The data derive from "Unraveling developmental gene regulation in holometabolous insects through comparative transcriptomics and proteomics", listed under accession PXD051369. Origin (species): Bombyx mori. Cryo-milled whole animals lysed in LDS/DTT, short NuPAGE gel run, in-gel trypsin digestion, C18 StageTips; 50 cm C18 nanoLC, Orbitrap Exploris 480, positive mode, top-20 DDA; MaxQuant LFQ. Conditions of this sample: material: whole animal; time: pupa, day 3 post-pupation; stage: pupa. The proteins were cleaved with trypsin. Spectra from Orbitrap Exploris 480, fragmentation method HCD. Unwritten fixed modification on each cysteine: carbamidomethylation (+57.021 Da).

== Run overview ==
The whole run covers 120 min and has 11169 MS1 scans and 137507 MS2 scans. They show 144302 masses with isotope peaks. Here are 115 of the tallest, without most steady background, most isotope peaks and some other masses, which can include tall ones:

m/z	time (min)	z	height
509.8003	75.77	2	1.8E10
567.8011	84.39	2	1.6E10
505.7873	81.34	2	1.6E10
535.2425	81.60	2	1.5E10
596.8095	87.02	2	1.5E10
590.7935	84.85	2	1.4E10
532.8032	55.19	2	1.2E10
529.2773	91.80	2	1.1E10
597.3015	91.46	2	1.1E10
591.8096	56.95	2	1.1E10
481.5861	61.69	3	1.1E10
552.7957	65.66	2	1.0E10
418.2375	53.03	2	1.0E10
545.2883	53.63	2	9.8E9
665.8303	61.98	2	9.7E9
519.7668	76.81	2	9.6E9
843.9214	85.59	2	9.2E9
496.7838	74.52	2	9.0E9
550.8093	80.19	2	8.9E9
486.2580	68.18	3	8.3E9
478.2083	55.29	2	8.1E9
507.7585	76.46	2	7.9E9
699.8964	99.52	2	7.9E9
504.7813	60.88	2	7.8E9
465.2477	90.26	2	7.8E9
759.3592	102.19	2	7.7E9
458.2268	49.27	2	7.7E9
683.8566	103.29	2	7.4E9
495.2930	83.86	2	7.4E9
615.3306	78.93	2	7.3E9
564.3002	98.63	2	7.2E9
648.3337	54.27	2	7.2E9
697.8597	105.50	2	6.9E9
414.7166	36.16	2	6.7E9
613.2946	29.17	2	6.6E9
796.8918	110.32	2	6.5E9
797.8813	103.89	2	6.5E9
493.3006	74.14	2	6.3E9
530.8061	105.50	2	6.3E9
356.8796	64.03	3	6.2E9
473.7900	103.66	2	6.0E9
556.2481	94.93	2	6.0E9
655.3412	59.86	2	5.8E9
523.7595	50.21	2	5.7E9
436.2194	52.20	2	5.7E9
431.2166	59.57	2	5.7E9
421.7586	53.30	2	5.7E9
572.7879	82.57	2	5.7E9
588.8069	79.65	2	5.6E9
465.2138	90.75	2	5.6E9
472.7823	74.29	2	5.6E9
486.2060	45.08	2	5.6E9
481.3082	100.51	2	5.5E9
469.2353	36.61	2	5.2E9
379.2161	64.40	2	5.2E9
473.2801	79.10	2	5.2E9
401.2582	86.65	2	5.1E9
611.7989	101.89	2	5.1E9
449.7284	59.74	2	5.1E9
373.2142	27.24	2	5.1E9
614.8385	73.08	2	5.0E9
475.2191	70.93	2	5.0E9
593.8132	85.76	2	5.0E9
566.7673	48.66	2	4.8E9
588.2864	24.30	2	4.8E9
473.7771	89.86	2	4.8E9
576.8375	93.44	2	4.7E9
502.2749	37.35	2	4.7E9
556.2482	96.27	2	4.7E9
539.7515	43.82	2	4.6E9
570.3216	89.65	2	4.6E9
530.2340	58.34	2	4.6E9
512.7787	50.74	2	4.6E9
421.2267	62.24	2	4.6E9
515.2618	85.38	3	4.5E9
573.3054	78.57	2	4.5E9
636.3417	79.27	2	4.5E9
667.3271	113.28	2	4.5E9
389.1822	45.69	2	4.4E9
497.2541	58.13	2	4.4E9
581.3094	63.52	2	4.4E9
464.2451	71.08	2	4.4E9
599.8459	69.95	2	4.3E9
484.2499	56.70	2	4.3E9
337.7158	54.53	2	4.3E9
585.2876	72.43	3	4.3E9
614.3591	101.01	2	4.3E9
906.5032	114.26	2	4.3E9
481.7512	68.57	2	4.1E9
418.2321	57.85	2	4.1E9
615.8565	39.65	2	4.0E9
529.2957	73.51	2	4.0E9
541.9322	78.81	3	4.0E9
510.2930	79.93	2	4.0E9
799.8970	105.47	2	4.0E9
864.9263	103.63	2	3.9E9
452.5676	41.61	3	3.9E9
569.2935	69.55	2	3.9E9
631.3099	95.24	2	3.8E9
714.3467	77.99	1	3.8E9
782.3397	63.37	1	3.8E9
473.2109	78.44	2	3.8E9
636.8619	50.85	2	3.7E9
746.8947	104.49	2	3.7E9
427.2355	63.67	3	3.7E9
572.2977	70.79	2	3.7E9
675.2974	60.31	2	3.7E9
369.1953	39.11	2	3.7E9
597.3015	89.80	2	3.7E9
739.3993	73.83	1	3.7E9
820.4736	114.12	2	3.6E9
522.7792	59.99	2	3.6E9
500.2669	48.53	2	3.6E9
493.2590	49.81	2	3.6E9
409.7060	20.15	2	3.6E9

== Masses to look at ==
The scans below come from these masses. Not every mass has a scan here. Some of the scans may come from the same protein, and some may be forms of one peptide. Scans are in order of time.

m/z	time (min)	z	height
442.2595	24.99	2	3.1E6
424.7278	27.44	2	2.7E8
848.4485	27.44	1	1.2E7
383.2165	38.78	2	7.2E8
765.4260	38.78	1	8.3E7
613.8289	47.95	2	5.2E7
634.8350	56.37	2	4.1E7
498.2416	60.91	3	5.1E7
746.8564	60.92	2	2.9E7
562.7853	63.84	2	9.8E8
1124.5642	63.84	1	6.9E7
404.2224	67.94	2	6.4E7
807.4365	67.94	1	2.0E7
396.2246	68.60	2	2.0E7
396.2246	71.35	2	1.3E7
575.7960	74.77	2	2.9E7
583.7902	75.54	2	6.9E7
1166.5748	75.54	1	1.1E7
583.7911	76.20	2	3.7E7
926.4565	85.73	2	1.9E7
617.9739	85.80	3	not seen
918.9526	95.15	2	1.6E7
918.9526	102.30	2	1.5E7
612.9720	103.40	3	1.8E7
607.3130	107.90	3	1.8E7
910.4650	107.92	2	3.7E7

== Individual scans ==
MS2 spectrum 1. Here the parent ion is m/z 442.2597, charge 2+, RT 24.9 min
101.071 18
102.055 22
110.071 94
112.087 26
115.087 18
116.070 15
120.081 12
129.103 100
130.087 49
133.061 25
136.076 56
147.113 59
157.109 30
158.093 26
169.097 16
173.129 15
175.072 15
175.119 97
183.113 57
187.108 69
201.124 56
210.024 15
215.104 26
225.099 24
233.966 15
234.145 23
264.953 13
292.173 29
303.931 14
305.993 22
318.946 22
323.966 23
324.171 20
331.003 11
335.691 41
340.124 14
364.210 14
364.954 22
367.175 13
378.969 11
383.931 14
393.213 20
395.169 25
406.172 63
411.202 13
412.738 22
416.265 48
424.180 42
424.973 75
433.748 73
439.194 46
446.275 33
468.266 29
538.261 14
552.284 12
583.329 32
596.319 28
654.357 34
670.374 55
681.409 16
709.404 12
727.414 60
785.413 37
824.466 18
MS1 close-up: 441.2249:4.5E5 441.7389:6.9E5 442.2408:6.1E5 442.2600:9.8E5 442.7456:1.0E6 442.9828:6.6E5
Fragment matches: Imm-Q 101.071, Imm-R-NH3 112.087, y1-H2O 157.109, y1-NH3 158.093, y1 175.119, y6++ 364.210, y3 416.265, precursor-NH3++ 433.748, b5 596.319, a6 681.409, b6 709.404, y6 727.414
Sequence: RPVDQIR
Match probability: 0.85
Source protein: Phenoloxidase subunit 1 (Q27451)

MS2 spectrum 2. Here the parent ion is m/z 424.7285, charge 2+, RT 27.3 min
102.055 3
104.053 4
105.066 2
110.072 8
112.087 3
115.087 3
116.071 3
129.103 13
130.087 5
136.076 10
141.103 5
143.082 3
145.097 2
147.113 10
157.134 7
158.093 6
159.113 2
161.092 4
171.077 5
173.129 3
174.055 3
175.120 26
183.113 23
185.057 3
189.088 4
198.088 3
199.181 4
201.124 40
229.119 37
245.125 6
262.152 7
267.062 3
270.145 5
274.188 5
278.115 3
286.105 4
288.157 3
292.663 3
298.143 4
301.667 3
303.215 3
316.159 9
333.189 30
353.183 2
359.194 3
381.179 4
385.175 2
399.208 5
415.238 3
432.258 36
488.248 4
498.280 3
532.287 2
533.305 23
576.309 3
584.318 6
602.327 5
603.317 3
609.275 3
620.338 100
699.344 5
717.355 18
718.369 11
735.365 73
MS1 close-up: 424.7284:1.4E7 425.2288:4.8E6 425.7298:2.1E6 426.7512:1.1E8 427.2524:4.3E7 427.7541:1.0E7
Fragment matches: Imm-R-NH3 112.087, y1-NH3 158.093, internal ST-CO 161.092, internal ST-H2O 171.077, y1 175.120, internal ST 189.088, a2 201.124, b2 229.119, y2-NH3 245.125, y2 262.152, a3 288.157, b3-H2O 298.143, y6-H2O++ 301.667, y3-NH3 316.159, y3 333.189, internal STVA 359.194, y4 432.258, y5 533.305, y6-H2O 602.327, y6-NH3 603.317, y6 620.338, y7-H2O 717.355, y7 735.365
Sequence: LDSTVASR
Match probability: 0.99
Source protein: Phenoloxidase subunit 1 (Q27451)

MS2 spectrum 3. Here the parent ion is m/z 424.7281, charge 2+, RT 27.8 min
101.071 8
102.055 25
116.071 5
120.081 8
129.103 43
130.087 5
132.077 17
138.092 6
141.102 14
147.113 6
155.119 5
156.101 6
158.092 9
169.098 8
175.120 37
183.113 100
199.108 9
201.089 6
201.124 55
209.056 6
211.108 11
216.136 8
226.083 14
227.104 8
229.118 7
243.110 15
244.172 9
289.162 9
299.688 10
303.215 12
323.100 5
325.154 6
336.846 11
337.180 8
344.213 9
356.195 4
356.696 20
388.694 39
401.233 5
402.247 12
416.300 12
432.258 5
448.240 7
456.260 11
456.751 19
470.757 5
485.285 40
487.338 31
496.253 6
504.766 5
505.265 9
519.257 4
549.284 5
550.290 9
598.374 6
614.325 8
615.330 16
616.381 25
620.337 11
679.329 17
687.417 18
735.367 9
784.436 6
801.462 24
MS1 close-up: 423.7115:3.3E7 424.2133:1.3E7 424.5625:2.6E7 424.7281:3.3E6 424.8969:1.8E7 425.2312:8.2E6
Fragment matches: y1-NH3 158.092, y1 175.120, a2 201.124, b2-H2O 211.108, b2 229.118, y4 432.258, y6 620.337, y7 735.367
Sequence: LDSTVASR
Match probability: 0.35
Other contenders: IDTSSVAR, probability 0.25
Different peptides fit this precursor.
Source protein: Phenoloxidase subunit 1 (Q27451), if the peptide is right
Probable co-eluting peptide: EVNQNAEALKR, 3+, precursor 424.56. Ions: y2 303.215, y3 416.300, y4 487.338, y5 616.381, y6 687.417, y7 801.462

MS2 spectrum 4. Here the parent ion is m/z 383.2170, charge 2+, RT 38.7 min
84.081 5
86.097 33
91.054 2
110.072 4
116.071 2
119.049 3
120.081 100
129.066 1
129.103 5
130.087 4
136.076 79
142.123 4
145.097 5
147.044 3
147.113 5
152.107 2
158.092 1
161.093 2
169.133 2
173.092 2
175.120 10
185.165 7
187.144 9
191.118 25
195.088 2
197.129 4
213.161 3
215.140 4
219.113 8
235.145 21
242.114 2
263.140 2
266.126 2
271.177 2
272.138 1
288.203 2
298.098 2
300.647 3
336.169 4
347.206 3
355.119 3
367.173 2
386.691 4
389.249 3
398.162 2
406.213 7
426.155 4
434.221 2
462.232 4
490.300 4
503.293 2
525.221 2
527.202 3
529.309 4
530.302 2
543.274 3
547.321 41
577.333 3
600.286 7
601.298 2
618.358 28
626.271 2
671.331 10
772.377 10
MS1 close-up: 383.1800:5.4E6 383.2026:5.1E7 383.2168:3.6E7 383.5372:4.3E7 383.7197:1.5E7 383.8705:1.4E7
Fragment matches: Imm-L/I 86.097, Imm-F 120.081, internal AG 129.066, y1-NH3 158.092, y1 175.120, internal TI-CO 187.144, a2 191.118, internal TI-H2O 197.129, internal TI 215.140, b2 219.113, y2-NH3 271.177, y2 288.203, y3 389.249, y4 490.300, y5-H2O 529.309, y5 547.321, y6 618.358
Sequence: FAGTTIR
Match probability: 0.99
Source protein: Phenoloxidase subunit 1 (Q27451)
Probable co-eluting peptide: YVLTAGHCVK, 3+, precursor 383.20. Ions: y1 147.113, b2 263.140, y3 406.213, y4 543.274, y6 671.331, y7 772.377

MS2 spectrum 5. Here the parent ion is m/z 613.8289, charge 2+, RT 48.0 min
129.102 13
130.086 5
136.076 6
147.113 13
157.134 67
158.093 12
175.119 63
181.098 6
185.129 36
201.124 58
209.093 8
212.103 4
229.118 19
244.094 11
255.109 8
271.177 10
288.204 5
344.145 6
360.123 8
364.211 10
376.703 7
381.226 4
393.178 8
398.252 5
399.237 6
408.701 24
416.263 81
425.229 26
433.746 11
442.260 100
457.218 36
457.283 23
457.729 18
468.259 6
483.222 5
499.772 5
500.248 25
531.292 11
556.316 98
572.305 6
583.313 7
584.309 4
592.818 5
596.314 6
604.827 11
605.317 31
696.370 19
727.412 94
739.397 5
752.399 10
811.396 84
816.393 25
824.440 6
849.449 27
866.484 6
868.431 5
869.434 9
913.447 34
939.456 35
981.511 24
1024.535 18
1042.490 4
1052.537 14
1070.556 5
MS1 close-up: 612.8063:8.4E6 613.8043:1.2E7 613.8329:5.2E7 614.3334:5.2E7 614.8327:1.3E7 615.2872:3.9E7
Against scan 1, this peptide measures about 343.14 Da heavier. Shared peaks include scan 1's y1, y3, y6 and y6++. Shifted by that mass: scan 1's b5 to 939.456 (b8 here), b6 to 1052.537 (b9 here).
Fragment matches: y1-NH3 158.093, y1 175.119, a2 201.124, b2 229.118, internal DQ 244.094, y2-NH3 271.177, y2 288.204, b3 344.145, y6++ 364.211, y3-H2O 398.252, y3-NH3 399.237, y3 416.263, y7-NH3++ 433.746, y7++ 442.260, internal DRPV 468.259, b4-NH3 483.222, y8++ 499.772, b4 500.248, y4 531.292, y9++ 556.316, precursor-H2O++ 604.827, precursor-NH3++ 605.317, b6 696.370, y6 727.412, b7 811.396, y7-NH3 866.484, b8 939.456, y8-NH3 981.511, b9 1052.537
Sequence: DLDRPVDQIR
Match probability: 0.99
Source protein: Phenoloxidase subunit 1 (Q27451)
Probable co-eluting peptide: AIEPPM[Oxidation]DPNVK, 2+, precursor 613.81. Ions: y1 147.113, b2 185.129, y5 572.305, y7 816.393, y8 913.447, y9 1042.490

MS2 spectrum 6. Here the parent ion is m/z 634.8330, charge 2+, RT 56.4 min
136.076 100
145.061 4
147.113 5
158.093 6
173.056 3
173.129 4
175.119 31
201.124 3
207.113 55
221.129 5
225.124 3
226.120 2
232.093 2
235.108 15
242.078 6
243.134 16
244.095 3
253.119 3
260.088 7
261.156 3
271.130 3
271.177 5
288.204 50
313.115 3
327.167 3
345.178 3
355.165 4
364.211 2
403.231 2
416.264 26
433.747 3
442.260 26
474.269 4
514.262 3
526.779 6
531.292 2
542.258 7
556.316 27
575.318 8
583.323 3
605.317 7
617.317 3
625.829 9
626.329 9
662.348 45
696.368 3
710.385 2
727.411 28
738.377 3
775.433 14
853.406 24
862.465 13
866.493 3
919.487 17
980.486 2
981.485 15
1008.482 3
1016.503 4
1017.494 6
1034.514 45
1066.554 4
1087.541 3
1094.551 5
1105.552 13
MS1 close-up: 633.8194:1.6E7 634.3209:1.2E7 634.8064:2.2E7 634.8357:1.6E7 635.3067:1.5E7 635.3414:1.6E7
Relative to scan 5, this peptide measures about 42.01 Da heavier. Shared peaks include that scan's y1, y2, y3, y4, y6, y6++, y7++ and y9++. Moved by the same mass: scan 5's b2 to 271.130, b4 to 542.258, b6 to 738.377, b7 to 853.406, b9 to 1094.551.
Fragment matches: y1-NH3 158.093, y1 175.119, a2 243.134, b2-H2O 253.119, b2 271.130, y2-NH3 271.177, y2 288.204, y6++ 364.211, y3 416.264, y7-NH3++ 433.747, y7++ 442.260, y4-NH3 514.262, y4 531.292, b4 542.258, y9++ 556.316, precursor-H2O++ 625.829, precursor-H2O++ isotope 626.329, y6-NH3 710.385, y6 727.411, b6 738.377, b7 853.406, y7-NH3 866.493, a9 1066.554, b9 1094.551
Sequence: [Acetyl]-DLDRPVDQIR
Match probability: 0.85
Source protein: Phenoloxidase subunit 1 (Q27451)

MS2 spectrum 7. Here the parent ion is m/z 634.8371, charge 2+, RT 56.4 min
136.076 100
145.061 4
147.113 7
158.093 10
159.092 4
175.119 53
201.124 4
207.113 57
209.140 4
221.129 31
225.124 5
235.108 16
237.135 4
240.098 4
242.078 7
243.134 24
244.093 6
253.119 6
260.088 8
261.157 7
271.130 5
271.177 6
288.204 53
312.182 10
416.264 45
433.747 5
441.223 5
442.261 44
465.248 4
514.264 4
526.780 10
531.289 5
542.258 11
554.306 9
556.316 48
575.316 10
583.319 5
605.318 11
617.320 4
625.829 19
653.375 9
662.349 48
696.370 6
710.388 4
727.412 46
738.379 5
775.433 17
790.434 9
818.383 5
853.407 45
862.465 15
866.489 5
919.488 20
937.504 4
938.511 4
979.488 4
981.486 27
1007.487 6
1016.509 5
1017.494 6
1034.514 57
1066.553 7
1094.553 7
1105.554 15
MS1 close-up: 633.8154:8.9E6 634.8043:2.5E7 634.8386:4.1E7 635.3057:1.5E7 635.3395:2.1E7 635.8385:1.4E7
The same precursor as scan 6 and at about the same time. Recurring here: scan 6's b9, y1, y2, y3, y4, y6, y7++ and y9++.
Fragment matches: y1-NH3 158.093, y1 175.119, a2 243.134, internal DQ 244.093, b2-H2O 253.119, b2 271.130, y2-NH3 271.177, y2 288.204, y3 416.264, y7-NH3++ 433.747, y7++ 442.261, y4-NH3 514.264, y4 531.289, b4 542.258, y9++ 556.316, precursor-H2O++ 625.829, y6-NH3 710.388, y6 727.412, b6 738.379, b7 853.407, y7-NH3 866.489, a9 1066.553, b9 1094.553
Sequence: [Acetyl]-DLDRPVDQIR
Match probability: 0.85
Source protein: Phenoloxidase subunit 1 (Q27451)

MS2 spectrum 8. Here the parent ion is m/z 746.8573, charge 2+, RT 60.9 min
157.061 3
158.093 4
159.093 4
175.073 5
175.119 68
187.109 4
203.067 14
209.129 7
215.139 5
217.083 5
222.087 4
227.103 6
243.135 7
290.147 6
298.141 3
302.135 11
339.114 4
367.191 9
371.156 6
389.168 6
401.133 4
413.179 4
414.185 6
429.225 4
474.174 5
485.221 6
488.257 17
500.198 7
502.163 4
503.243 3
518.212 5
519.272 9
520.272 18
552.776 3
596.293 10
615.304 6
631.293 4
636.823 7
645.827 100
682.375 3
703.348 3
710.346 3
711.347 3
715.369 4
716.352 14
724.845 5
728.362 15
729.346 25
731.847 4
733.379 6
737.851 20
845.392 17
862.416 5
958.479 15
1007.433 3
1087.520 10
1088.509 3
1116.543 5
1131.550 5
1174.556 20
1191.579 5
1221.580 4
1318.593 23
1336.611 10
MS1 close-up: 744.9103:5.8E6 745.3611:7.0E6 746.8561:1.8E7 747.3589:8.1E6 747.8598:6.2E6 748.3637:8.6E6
Fragment matches: y1-NH3 158.093, Imm-W 159.093, a2 175.073, y1 175.119, internal VS 187.109, b2 203.067, internal EL-CO 215.139, internal SE 217.083, internal EL 243.135, y2 290.147, b3 302.135, b4-H2O 371.156, b4 389.168, y3-NH3 429.225, y7++ 488.257, b5-H2O 500.198, b5 518.212, y8++ 552.776, y9++ 596.293, y4-NH3 615.304, b6 631.293, y10-H2O++ 636.823, y10++ 645.827, y5-H2O 715.369, y5-NH3 716.352, y5 733.379, precursor-H2O++ 737.851, y6-NH3 845.392, y6 862.416, y7-NH3 958.479, y8-NH3 1087.520, y9-NH3 1174.556, y9 1191.579, b11 1318.593
Sequence: SDVSELETWRDR
Match probability: 0.99
Source protein: Phenoloxidase subunit 1 (Q27451)

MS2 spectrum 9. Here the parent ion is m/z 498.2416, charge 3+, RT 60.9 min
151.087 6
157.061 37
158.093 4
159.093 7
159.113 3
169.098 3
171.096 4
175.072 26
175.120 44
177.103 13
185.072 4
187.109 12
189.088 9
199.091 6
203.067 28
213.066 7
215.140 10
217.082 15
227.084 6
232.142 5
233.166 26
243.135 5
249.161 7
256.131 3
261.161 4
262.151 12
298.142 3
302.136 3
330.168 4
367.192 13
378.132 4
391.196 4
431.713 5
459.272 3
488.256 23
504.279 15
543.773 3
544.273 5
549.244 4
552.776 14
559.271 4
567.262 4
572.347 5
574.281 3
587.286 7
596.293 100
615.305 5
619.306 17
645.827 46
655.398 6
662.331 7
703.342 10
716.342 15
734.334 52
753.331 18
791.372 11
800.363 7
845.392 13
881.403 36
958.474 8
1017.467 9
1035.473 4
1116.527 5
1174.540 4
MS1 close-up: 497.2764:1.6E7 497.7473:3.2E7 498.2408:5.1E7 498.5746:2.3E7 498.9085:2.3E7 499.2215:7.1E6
Same neutral mass as scan 8, in a different charge state and at about the same time. Recurring here: that scan's b2, b3, y1, y7++, y8++, y9++ and y10++.
Fragment matches: y1-NH3 158.093, Imm-W 159.093, internal VS-CO 159.113, internal VS-H2O 169.098, a2 175.072, y1 175.120, internal VS 187.109, internal SE-CO 189.088, b2 203.067, internal EL-CO 215.140, internal SE 217.082, internal EL 243.135, b3 302.136, internal SEL 330.168, y5++ 367.192, y6++ 431.713, y7++ 488.256, y8-H2O++ 543.773, y8-H2O++ isotope 544.273, y8++ 552.776, y9-H2O++ 587.286, y9++ 596.293, y4-NH3 615.305, y10++ 645.827, y11++ 703.342, y6-NH3 845.392, y7-NH3 958.474
Sequence: SDVSELETWRDR
Match probability: 0.99
Source protein: Phenoloxidase subunit 1 (Q27451)

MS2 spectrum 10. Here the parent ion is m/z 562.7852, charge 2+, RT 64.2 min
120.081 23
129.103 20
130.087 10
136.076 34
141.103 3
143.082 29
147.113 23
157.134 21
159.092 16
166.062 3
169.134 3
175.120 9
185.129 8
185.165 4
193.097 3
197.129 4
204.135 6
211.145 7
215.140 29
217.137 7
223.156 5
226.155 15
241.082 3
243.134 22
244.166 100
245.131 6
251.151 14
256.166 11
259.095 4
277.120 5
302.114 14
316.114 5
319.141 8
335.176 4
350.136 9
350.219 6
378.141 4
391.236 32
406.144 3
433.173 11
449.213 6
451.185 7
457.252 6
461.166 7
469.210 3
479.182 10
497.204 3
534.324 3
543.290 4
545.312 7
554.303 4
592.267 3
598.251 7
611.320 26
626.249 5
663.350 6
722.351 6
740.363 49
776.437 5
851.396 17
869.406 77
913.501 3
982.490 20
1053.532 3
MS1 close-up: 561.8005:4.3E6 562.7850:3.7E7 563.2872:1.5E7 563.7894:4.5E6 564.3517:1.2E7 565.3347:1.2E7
Fragment matches: Imm-F 120.081, y1-H2O 129.103, y1-NH3 130.087, Imm-Y 136.076, b2 143.082, y1 147.113, internal AI-CO 157.134, internal AI 185.129, internal IE-CO 215.140, y2-H2O 226.155, internal EE-H2O 241.082, internal IE 243.134, y2 244.166, internal FP 245.131, b3 256.166, internal EE 259.095, internal EEG 316.114, internal EGY 350.136, y3 391.236, internal EEGY 479.182, internal EGYF 497.204, y4 554.303, y5 611.320, y6-H2O 722.351, y6 740.363, y7-H2O 851.396, y7 869.406, y8 982.490, y9 1053.532
Sequence: AAIEEGYFPK
Match probability: 0.99
Source protein: Phenoloxidase subunit 1 (Q27451)

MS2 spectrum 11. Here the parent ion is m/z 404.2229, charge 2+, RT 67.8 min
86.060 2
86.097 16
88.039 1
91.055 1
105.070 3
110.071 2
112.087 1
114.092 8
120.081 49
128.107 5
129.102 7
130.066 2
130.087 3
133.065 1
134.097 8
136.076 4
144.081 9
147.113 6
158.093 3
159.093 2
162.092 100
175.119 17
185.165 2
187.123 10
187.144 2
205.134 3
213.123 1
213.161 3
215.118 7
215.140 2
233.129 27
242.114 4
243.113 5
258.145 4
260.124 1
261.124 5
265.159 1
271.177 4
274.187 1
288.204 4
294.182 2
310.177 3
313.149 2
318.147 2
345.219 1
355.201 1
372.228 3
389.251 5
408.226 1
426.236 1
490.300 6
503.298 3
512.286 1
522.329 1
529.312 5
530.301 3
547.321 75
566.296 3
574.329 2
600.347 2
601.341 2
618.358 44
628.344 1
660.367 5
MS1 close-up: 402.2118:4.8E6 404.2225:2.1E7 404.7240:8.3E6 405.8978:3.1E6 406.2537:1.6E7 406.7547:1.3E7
Relative to scan 4, this peptide measures about 42.01 Da heavier. Shared peaks include that scan's y1, y2, y3, y4, y5 and y6. Shifted by that mass: that scan's b2 to 261.124.
Fragment matches: Imm-L/I 86.097, Imm-R-NH3 112.087, Imm-F 120.081, y1-NH3 158.093, a1 162.092, y1 175.119, internal TI-CO 187.144, internal TI 215.140, a2 233.129, internal GTT-H2O 242.114, b2-H2O 243.113, internal GTT 260.124, b2 261.124, y5-H2O++ 265.159, y2-NH3 271.177, y2 288.204, b3 318.147, y3-NH3 372.228, y3 389.251, y4 490.300, y5-H2O 529.312, y5 547.321, y6-H2O 600.347, y6 618.358
Sequence: [Acetyl]-FAGTTIR
Match probability: 0.85
Source protein: Phenoloxidase subunit 1 (Q27451)

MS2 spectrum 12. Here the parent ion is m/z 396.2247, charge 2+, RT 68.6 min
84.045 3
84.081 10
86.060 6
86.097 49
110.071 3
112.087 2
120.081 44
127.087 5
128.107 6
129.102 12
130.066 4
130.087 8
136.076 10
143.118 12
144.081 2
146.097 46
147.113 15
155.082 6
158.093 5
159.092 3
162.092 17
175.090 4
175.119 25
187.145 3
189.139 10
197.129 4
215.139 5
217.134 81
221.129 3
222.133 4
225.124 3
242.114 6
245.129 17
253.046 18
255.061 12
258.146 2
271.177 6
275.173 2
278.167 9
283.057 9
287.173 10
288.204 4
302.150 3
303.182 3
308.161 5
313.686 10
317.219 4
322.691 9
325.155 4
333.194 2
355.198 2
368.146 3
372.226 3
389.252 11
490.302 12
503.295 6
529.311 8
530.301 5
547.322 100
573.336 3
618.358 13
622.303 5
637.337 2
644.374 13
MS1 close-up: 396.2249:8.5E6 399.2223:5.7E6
Against scan 4, the neutral mass is about 26.02 Da heavier. Recurring here: that scan's y1, y2, y3, y4, y5 and y6. Moved by the same mass: scan 4's b2 to 245.129.
Fragment matches: Imm-L/I 86.097, Imm-R-NH3 112.087, Imm-F 120.081, a1 146.097, y1-NH3 158.093, y1 175.119, internal TI-CO 187.145, internal TI-H2O 197.129, internal TI 215.139, a2 217.134, b2 245.129, y2-NH3 271.177, y2 288.204, b3 302.150, y3-NH3 372.226, y3 389.252, y4 490.302, y5-H2O 529.311, y5 547.322, y6 618.358
Sequence: [Delta:H(2)C(2)]-FAGTTIR
Match probability: 0.70
Source protein: Phenoloxidase subunit 1 (Q27451), if the peptide is right

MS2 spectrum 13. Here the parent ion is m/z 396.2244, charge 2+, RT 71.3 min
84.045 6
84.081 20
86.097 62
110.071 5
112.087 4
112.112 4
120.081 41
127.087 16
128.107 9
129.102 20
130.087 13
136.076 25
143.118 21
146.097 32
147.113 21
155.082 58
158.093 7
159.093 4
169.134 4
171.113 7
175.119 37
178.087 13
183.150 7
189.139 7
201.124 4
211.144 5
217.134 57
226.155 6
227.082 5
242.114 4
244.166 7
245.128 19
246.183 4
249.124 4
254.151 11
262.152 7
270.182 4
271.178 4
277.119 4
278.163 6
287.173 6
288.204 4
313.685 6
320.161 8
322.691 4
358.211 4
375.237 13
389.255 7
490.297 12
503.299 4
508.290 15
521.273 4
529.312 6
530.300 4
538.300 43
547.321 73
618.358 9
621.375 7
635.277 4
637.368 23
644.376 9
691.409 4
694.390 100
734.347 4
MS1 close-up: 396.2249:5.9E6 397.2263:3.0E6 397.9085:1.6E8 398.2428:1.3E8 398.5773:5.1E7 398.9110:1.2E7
Compared with scan 4, this peptide measures about 26.01 Da heavier. The peaks in common include that scan's y1, y2, y3, y4, y5 and y6. Shifted by that mass: scan 4's b2 to 245.128.
Fragment matches: Imm-L/I 86.097, Imm-R-NH3 112.087, Imm-F 120.081, a1 146.097, y1-NH3 158.093, y1 175.119, a2 217.134, b2 245.128, y2-NH3 271.178, y2 288.204, y3 389.255, y4 490.297, y5-H2O 529.312, y5-NH3 530.300, y5 547.321, y6 618.358
Sequence: [Delta:H(2)C(2)]-FAGTTIR
Match probability: 0.70
Source protein: Phenoloxidase subunit 1 (Q27451), if the peptide is right

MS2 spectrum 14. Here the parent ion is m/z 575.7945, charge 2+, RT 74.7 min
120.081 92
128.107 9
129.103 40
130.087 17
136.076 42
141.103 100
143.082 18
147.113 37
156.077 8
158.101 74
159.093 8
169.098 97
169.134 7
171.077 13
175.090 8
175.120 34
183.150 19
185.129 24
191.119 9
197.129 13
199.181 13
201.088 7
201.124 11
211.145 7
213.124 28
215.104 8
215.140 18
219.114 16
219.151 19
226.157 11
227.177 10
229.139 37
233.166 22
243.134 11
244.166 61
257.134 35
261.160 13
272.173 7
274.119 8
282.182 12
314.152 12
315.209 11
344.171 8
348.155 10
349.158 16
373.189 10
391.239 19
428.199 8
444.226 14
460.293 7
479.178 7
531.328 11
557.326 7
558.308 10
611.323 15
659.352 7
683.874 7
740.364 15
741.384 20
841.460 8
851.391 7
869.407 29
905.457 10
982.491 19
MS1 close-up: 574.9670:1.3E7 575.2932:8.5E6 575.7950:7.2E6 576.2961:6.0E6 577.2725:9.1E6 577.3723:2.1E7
Relative to scan 10, the neutral mass is about 26.02 Da heavier. The peaks in common include that scan's y1, y2, y3, y5, y6, y7 and y8. Moved by the same mass: that scan's b2 to 169.098, b3 to 282.182.
Fragment matches: Imm-F 120.081, y1-H2O 129.103, y1-NH3 130.087, Imm-Y 136.076, a2 141.103, y1 147.113, b2 169.098, internal AI 185.129, internal IE-CO 215.140, y2-H2O 226.157, internal IE 243.134, y2 244.166, b3 282.182, y3 391.239, internal EEGY 479.178, y5 611.323, y6 740.364, y7-H2O 851.391, y7 869.407, y8 982.491
Sequence: [Delta:H(2)C(2)]-AAIEEGYFPK
Match probability: 0.85
Source protein: Phenoloxidase subunit 1 (Q27451)

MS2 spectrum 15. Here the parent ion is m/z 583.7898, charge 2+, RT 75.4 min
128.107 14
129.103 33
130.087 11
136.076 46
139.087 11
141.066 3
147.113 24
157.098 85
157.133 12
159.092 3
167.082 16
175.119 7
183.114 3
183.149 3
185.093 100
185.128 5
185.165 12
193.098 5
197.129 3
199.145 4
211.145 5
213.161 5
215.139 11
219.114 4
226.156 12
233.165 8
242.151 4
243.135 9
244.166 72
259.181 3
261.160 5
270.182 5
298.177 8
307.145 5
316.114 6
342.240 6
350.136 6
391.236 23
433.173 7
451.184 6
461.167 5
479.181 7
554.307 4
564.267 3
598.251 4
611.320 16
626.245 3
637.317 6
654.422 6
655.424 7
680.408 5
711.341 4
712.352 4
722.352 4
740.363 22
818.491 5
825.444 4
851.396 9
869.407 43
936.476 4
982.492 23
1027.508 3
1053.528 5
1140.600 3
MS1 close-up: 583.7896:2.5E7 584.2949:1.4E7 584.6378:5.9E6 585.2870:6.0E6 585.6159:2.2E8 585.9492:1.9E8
Compared with scan 10, the neutral mass is about 42.01 Da heavier. The peaks in common include that scan's y1, y2, y3, y5, y6, y7, y8 and y9. Moved by the same mass: scan 10's b2 to 185.093, b3 to 298.177.
Fragment matches: y1-H2O 129.103, y1-NH3 130.087, Imm-Y 136.076, y1 147.113, a2 157.098, internal AI-CO 157.133, b2-H2O 167.082, b2 185.093, internal AI 185.128, internal IE-CO 215.139, y2-H2O 226.156, internal IE 243.135, y2 244.166, a3 270.182, b3 298.177, internal EEG 316.114, internal EGY 350.136, y3 391.236, internal EEGY 479.181, y5 611.320, y6-H2O 722.352, y6 740.363, y7-H2O 851.396, y7 869.407, y8 982.492, y9 1053.528
Sequence: [Acetyl]-AAIEEGYFPK
Match probability: 0.85
Source protein: Phenoloxidase subunit 1 (Q27451)

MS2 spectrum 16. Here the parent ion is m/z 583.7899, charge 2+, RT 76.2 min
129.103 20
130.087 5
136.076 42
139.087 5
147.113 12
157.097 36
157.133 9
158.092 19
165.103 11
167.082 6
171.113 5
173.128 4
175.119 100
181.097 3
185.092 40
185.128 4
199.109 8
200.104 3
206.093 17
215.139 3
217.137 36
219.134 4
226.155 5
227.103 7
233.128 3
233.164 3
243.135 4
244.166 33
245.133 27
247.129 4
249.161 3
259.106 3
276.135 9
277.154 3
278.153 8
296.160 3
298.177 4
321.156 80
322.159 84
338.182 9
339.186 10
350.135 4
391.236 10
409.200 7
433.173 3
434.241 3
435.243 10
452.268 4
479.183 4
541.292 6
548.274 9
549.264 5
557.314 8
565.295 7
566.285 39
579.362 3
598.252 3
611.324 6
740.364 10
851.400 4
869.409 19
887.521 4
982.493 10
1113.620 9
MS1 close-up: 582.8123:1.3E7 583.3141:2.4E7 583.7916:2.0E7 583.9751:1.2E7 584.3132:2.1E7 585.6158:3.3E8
The same precursor as scan 15. Recurring here: that scan's b3, y1, y2, y3, y5, y6, y7 and y8.
Fragment matches: y1-H2O 129.103, y1-NH3 130.087, Imm-Y 136.076, y1 147.113, a2 157.097, b2-H2O 167.082, b2 185.092, y2-H2O 226.155, y2 244.166, b3 298.177, internal EGY 350.135, y3 391.236, y5 611.324, y6 740.364, y7-H2O 851.400, y7 869.409, y8 982.493
Sequence: [Acetyl]-AAIEEGYFPK
Match probability: 0.75
Source protein: Phenoloxidase subunit 1 (Q27451), if the peptide is right

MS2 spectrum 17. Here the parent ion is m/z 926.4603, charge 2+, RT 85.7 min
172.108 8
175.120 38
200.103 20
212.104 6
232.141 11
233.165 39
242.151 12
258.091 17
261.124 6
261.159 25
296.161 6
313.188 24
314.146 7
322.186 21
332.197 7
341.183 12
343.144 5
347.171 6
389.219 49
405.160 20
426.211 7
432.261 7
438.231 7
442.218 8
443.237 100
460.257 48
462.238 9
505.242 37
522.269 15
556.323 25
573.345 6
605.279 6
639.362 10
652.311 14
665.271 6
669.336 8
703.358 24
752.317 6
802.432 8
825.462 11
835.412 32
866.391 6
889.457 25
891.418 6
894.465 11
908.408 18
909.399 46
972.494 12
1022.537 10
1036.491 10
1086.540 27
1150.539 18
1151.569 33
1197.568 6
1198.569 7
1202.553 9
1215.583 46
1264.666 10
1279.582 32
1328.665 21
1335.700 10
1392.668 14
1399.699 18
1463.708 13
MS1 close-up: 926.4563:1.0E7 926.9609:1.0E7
Fragment matches: internal QA-CO 172.108, y1 175.120, internal QA 200.103, internal PN 212.104, y2 232.141, a2 233.165, internal LQ 242.151, b2 261.159, internal LQA 313.188, b3 389.219, y4-NH3 426.211, a4 432.261, y4 443.237, b4 460.257, y5 556.323, b5 573.345, y6-CH4SO 639.362, y6 703.358, y7 802.432, y8-CH4SO 825.462, y8 889.457, precursor-CH4SO++ 894.465, y9-CH4SO 972.494, y9 1036.491, y10-CH4SO 1086.540, y10 1150.539, y11-CH4SO 1215.583, y11 1279.582, y12-CH4SO 1328.665, y12 1392.668, y13-CH4SO 1399.699, y13 1463.708
Sequence: FLQAIENM[Oxidation]SVM[Oxidation]LPNGR
Match probability: 0.99
Source protein: Phenoloxidase subunit 1 (Q27451)

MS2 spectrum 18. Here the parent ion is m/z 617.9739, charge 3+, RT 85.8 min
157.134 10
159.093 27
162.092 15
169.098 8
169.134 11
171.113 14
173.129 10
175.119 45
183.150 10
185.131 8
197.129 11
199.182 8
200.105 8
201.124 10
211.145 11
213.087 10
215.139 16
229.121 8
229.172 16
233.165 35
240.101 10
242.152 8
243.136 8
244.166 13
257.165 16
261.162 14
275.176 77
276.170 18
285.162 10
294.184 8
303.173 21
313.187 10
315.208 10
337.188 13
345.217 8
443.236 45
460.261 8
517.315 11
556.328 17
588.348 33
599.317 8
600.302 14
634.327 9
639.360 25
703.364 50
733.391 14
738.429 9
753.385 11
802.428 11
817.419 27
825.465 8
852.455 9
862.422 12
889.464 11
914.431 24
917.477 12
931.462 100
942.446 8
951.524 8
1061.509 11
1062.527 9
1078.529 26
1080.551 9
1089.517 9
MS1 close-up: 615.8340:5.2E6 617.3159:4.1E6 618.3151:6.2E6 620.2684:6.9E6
Same neutral mass as scan 17, in a different charge state and at about the same time. Recurring here: that scan's b2, b4, y1, y4, y5, y6, y7 and y8.
Fragment matches: y1 175.119, a2 233.165, b2 261.162, internal LQA 313.187, y4 443.236, b4 460.261, y5 556.328, y6-CH4SO 639.360, y6 703.364, y7-CH4SO 738.429, y7 802.428, y8-CH4SO 825.465, y8 889.464
Sequence: FLQAIENM[Oxidation]SVM[Oxidation]LPNGR
Match probability: 0.99
Source protein: Phenoloxidase subunit 1 (Q27451)

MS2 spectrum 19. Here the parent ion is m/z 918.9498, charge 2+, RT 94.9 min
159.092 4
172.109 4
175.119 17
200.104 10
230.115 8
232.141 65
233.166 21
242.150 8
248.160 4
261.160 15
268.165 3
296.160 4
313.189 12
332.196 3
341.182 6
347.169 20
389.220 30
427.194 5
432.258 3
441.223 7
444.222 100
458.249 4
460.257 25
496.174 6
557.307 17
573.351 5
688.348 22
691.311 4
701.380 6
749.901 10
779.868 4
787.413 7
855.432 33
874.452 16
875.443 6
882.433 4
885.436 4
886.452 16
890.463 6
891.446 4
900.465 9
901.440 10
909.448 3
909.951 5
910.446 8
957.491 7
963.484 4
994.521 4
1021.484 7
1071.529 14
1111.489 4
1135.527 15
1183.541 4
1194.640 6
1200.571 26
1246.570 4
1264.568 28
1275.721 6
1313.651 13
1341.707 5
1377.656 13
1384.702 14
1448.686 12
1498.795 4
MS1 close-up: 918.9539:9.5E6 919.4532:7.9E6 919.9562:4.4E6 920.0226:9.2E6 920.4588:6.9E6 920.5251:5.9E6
Compared with scan 18, the neutral mass is about 15.01 Da lighter. Recurring here: that scan's b2, b4 and y1. Moved by the same mass: scan 18's y6 to 688.348, y7 to 787.413, y8 to 874.452.
Fragment matches: internal QA-CO 172.109, y1 175.119, internal QA 200.104, y2 232.141, a2 233.166, internal LQ 242.150, b2 261.160, internal LQA 313.189, y3 347.169, b3 389.220, y4-NH3 427.194, y4 444.222, b4 460.257, y5 557.307, y6 688.348, y14-H2O++ 779.868, y7 787.413, y8 874.452, precursor-H2O++ 909.951, precursor-NH3++ 910.446, y9-CH4SO 957.491, y9 1021.484, y10-CH4SO 1071.529, y10 1135.527, y11-CH4SO 1200.571, y11-H2O 1246.570, y11 1264.568, y12-CH4SO 1313.651, y12 1377.656, y13-CH4SO 1384.702, y13 1448.686
Sequence: FLQAIENM[Oxidation]SVMLPN[Deamidated]GR
Match probability: 0.99
Source protein: Phenoloxidase subunit 1 (Q27451)

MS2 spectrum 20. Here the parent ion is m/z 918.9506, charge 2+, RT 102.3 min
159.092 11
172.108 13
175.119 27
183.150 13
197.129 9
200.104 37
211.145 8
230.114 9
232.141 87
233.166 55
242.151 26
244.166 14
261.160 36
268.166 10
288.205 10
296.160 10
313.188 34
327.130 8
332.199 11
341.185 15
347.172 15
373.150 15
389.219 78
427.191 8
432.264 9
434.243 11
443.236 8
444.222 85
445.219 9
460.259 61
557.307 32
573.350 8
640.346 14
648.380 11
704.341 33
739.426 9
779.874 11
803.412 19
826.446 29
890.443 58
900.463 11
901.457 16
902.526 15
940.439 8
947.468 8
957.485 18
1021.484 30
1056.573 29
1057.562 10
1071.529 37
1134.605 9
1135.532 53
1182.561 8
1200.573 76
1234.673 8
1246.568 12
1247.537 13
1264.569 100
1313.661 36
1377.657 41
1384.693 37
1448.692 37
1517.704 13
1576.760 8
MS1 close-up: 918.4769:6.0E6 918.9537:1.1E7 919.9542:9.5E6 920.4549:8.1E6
The same precursor as scan 19, but 7 min later. A modification may sit on another residue here, which would move the fragments between the two sites. Recurring here: that scan's y3, y4, y5, y9, y10, y11, y12 and y13.
Fragment matches: internal QA-CO 172.108, y1 175.119, internal LP-CO 183.150, internal QA 200.104, internal LP 211.145, y2 232.141, a2 233.166, internal LQ 242.151, b2 261.160, internal LQA 313.188, y3 347.172, b3 389.219, y4-NH3 427.191, a4 432.264, y4 444.222, b4 460.259, y5 557.307, y6-CH4SO 640.346, y6 704.341, y14-H2O++ 779.874, y7 803.412, y8-CH4SO 826.446, y8 890.443, b8 947.468, y9-CH4SO 957.485, y9 1021.484, y10-CH4SO 1071.529, y10 1135.532, y11-CH4SO 1200.573, y11-H2O 1246.568, y11-NH3 1247.537, y11 1264.569, y12-CH4SO 1313.661, y12 1377.657, y13-CH4SO 1384.693, y13 1448.692, y14 1576.760
Sequence: FLQAIENMSVM[Oxidation]LPN[Deamidated]GR
Match probability: 0.99
Source protein: Phenoloxidase subunit 1 (Q27451)

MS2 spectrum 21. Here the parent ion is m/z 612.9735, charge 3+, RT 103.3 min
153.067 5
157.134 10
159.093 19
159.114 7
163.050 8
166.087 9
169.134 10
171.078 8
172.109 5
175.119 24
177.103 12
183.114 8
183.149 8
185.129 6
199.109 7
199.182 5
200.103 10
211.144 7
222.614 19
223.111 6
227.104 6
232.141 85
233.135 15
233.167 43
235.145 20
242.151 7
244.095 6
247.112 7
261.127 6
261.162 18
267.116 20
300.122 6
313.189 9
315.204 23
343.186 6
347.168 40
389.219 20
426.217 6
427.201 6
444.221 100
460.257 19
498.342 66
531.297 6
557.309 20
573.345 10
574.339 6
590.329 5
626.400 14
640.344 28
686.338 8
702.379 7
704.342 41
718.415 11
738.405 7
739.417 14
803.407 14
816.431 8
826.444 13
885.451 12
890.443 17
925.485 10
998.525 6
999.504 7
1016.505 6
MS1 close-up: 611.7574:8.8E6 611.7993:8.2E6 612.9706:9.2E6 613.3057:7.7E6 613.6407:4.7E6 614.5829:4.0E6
The same neutral mass as scan 20, in a different charge state. Recurring here: scan 20's y1, y2, y3, y4, y5, y6, y7 and y8.
Fragment matches: internal AI-CO 157.134, internal QA-CO 172.109, y1 175.119, internal LP-CO 183.149, internal AI 185.129, internal QA 200.103, internal LP 211.144, y4++ 222.614, y2 232.141, a2 233.167, internal LQ 242.151, internal EN 244.095, internal VM[Oxidation] 247.112, internal M[Oxidation]L 261.127, b2 261.162, internal LQA 313.189, y3 347.168, b3 389.219, y4 444.221, b4 460.257, y5 557.309, b5 573.345, y6-CH4SO 640.344, b6 702.379, y6 704.342, y7-CH4SO 739.417, y7 803.407, b7 816.431, y8-CH4SO 826.444, y8 890.443
Sequence: FLQAIENMSVM[Oxidation]LPN[Deamidated]GR
Match probability: 0.99
Source protein: Phenoloxidase subunit 1 (Q27451)

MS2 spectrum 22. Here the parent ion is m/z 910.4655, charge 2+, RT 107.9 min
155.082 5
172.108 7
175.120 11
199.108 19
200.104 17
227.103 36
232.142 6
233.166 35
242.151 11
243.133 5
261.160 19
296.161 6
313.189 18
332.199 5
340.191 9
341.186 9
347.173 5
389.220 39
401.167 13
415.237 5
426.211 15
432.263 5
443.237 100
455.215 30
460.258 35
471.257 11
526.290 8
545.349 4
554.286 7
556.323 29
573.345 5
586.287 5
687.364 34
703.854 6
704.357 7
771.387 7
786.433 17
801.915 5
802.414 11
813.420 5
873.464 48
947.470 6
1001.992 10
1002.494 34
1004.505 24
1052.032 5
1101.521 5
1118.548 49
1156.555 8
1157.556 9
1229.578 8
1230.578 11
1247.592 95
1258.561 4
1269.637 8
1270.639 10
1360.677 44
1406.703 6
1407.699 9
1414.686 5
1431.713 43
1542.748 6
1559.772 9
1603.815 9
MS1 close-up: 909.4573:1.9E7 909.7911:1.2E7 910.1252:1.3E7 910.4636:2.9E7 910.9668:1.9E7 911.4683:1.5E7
Against scan 18, the neutral mass is about 31.98 Da lighter. Recurring here: scan 18's b2, b4, y1, y4 and y5.
Fragment matches: internal QA-CO 172.108, y1 175.120, internal QA 200.104, y2 232.142, a2 233.166, internal LQ 242.151, internal IE 243.133, b2 261.160, internal LQA 313.189, b3 389.220, y4-NH3 426.211, a4 432.263, y4 443.237, b4 460.258, a5 545.349, y5 556.323, b5 573.345, y6 687.364, y14-H2O++ 771.387, y7 786.433, y8 873.464, b8 947.470, y9 1004.505, y10-NH3 1101.521, y10 1118.548, y11-H2O 1229.578, y11-H2O isotope 1230.578, y11 1247.592, y12 1360.677, y13-NH3 1414.686, y13 1431.713, y14-NH3 1542.748, y14 1559.772
Sequence: FLQAIENMSVMLPNGR
Match probability: 0.99
Source protein: Phenoloxidase subunit 1 (Q27451)

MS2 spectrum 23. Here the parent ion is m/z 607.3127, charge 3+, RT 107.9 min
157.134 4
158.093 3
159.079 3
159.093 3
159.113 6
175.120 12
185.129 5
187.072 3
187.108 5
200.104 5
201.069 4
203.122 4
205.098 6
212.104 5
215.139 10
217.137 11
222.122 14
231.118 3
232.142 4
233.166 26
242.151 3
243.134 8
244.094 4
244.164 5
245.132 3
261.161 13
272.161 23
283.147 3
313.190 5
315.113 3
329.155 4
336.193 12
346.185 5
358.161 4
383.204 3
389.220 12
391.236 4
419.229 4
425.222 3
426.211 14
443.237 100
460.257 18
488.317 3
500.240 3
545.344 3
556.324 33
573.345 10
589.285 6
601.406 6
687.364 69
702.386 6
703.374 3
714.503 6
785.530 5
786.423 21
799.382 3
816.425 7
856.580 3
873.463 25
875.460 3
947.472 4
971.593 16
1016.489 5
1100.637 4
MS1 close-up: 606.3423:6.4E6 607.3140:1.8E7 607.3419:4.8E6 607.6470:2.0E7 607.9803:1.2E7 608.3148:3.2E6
The same neutral mass as scan 22, in a different charge state and at about the same time. Shared peaks include that scan's b8, y1, y2, y4, y5, y6, y7 and y8.
Fragment matches: internal AI-CO 157.134, y1-NH3 158.093, internal SV-CO 159.113, y1 175.120, internal AI 185.129, internal SV 187.108, internal QA 200.104, internal VM-CO 203.122, internal PN 212.104, internal IE-CO 215.139, internal ML-CO 217.137, y4++ 222.122, internal VM 231.118, y2 232.142, a2 233.166, internal LQ 242.151, internal IE 243.134, internal EN 244.094, internal ML 245.132, b2 261.161, internal LQA 313.190, y3-NH3 329.155, y3 346.185, b3 389.220, y4-NH3 426.211, y4 443.237, b4 460.257, a5 545.344, y5 556.324, b5 573.345, y6 687.364, b6 702.386, y7 786.423, b7 816.425, y8 873.463, b8 947.472, b9-H2O 1016.489
Sequence: FLQAIENMSVMLPNGR
Match probability: 0.99
Source protein: Phenoloxidase subunit 1 (Q27451)

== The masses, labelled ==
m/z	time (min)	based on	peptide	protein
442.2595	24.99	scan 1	RPVDQIR	Phenoloxidase subunit 1 (Q27451)
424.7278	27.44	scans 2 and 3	LDSTVASR	Phenoloxidase subunit 1 (Q27451)
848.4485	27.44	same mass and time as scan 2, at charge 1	LDSTVASR	Phenoloxidase subunit 1 (Q27451)
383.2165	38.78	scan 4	FAGTTIR	Phenoloxidase subunit 1 (Q27451)
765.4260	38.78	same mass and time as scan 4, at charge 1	FAGTTIR	Phenoloxidase subunit 1 (Q27451)
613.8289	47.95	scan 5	DLDRPVDQIR	Phenoloxidase subunit 1 (Q27451)
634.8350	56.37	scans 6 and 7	[Acetyl]-DLDRPVDQIR	Phenoloxidase subunit 1 (Q27451)
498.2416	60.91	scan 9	SDVSELETWRDR	Phenoloxidase subunit 1 (Q27451)
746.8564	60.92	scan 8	SDVSELETWRDR	Phenoloxidase subunit 1 (Q27451)
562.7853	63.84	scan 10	AAIEEGYFPK	Phenoloxidase subunit 1 (Q27451)
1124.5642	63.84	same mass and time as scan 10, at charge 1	AAIEEGYFPK	Phenoloxidase subunit 1 (Q27451)
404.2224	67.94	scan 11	[Acetyl]-FAGTTIR	Phenoloxidase subunit 1 (Q27451)
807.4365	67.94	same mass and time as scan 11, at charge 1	[Acetyl]-FAGTTIR	Phenoloxidase subunit 1 (Q27451)
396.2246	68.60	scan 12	[Delta:H(2)C(2)]-FAGTTIR (uncertain)	Phenoloxidase subunit 1 (Q27451), if the peptide is right
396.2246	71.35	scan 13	[Delta:H(2)C(2)]-FAGTTIR (uncertain)	Phenoloxidase subunit 1 (Q27451), if the peptide is right
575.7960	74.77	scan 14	[Delta:H(2)C(2)]-AAIEEGYFPK	Phenoloxidase subunit 1 (Q27451)
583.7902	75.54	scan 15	[Acetyl]-AAIEEGYFPK	Phenoloxidase subunit 1 (Q27451)
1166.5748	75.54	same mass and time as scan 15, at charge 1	[Acetyl]-AAIEEGYFPK	Phenoloxidase subunit 1 (Q27451)
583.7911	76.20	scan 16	[Acetyl]-AAIEEGYFPK (uncertain)	Phenoloxidase subunit 1 (Q27451), if the peptide is right
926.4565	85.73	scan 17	FLQAIENM[Oxidation]SVM[Oxidation]LPNGR	Phenoloxidase subunit 1 (Q27451)
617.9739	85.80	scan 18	FLQAIENM[Oxidation]SVM[Oxidation]LPNGR	Phenoloxidase subunit 1 (Q27451)
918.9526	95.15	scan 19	FLQAIENM[Oxidation]SVMLPN[Deamidated]GR	Phenoloxidase subunit 1 (Q27451)
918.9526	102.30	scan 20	FLQAIENMSVM[Oxidation]LPN[Deamidated]GR	Phenoloxidase subunit 1 (Q27451)
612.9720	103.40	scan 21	FLQAIENMSVM[Oxidation]LPN[Deamidated]GR	Phenoloxidase subunit 1 (Q27451)
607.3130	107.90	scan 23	FLQAIENMSVMLPNGR	Phenoloxidase subunit 1 (Q27451)
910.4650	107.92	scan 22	FLQAIENMSVMLPNGR	Phenoloxidase subunit 1 (Q27451)

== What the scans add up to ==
- Scans 1, 2, 4, 5, 6, 7, 8, 9, 10, 11, 14, 15, 17, 18, 19, 20, 21, 22 and 23: 7 peptides of Phenoloxidase subunit 1 (Q27451). These scans cover residues 266-283 and 289-333 of its 685 residues. Scans 3, 12, 13 and 16 may belong here too.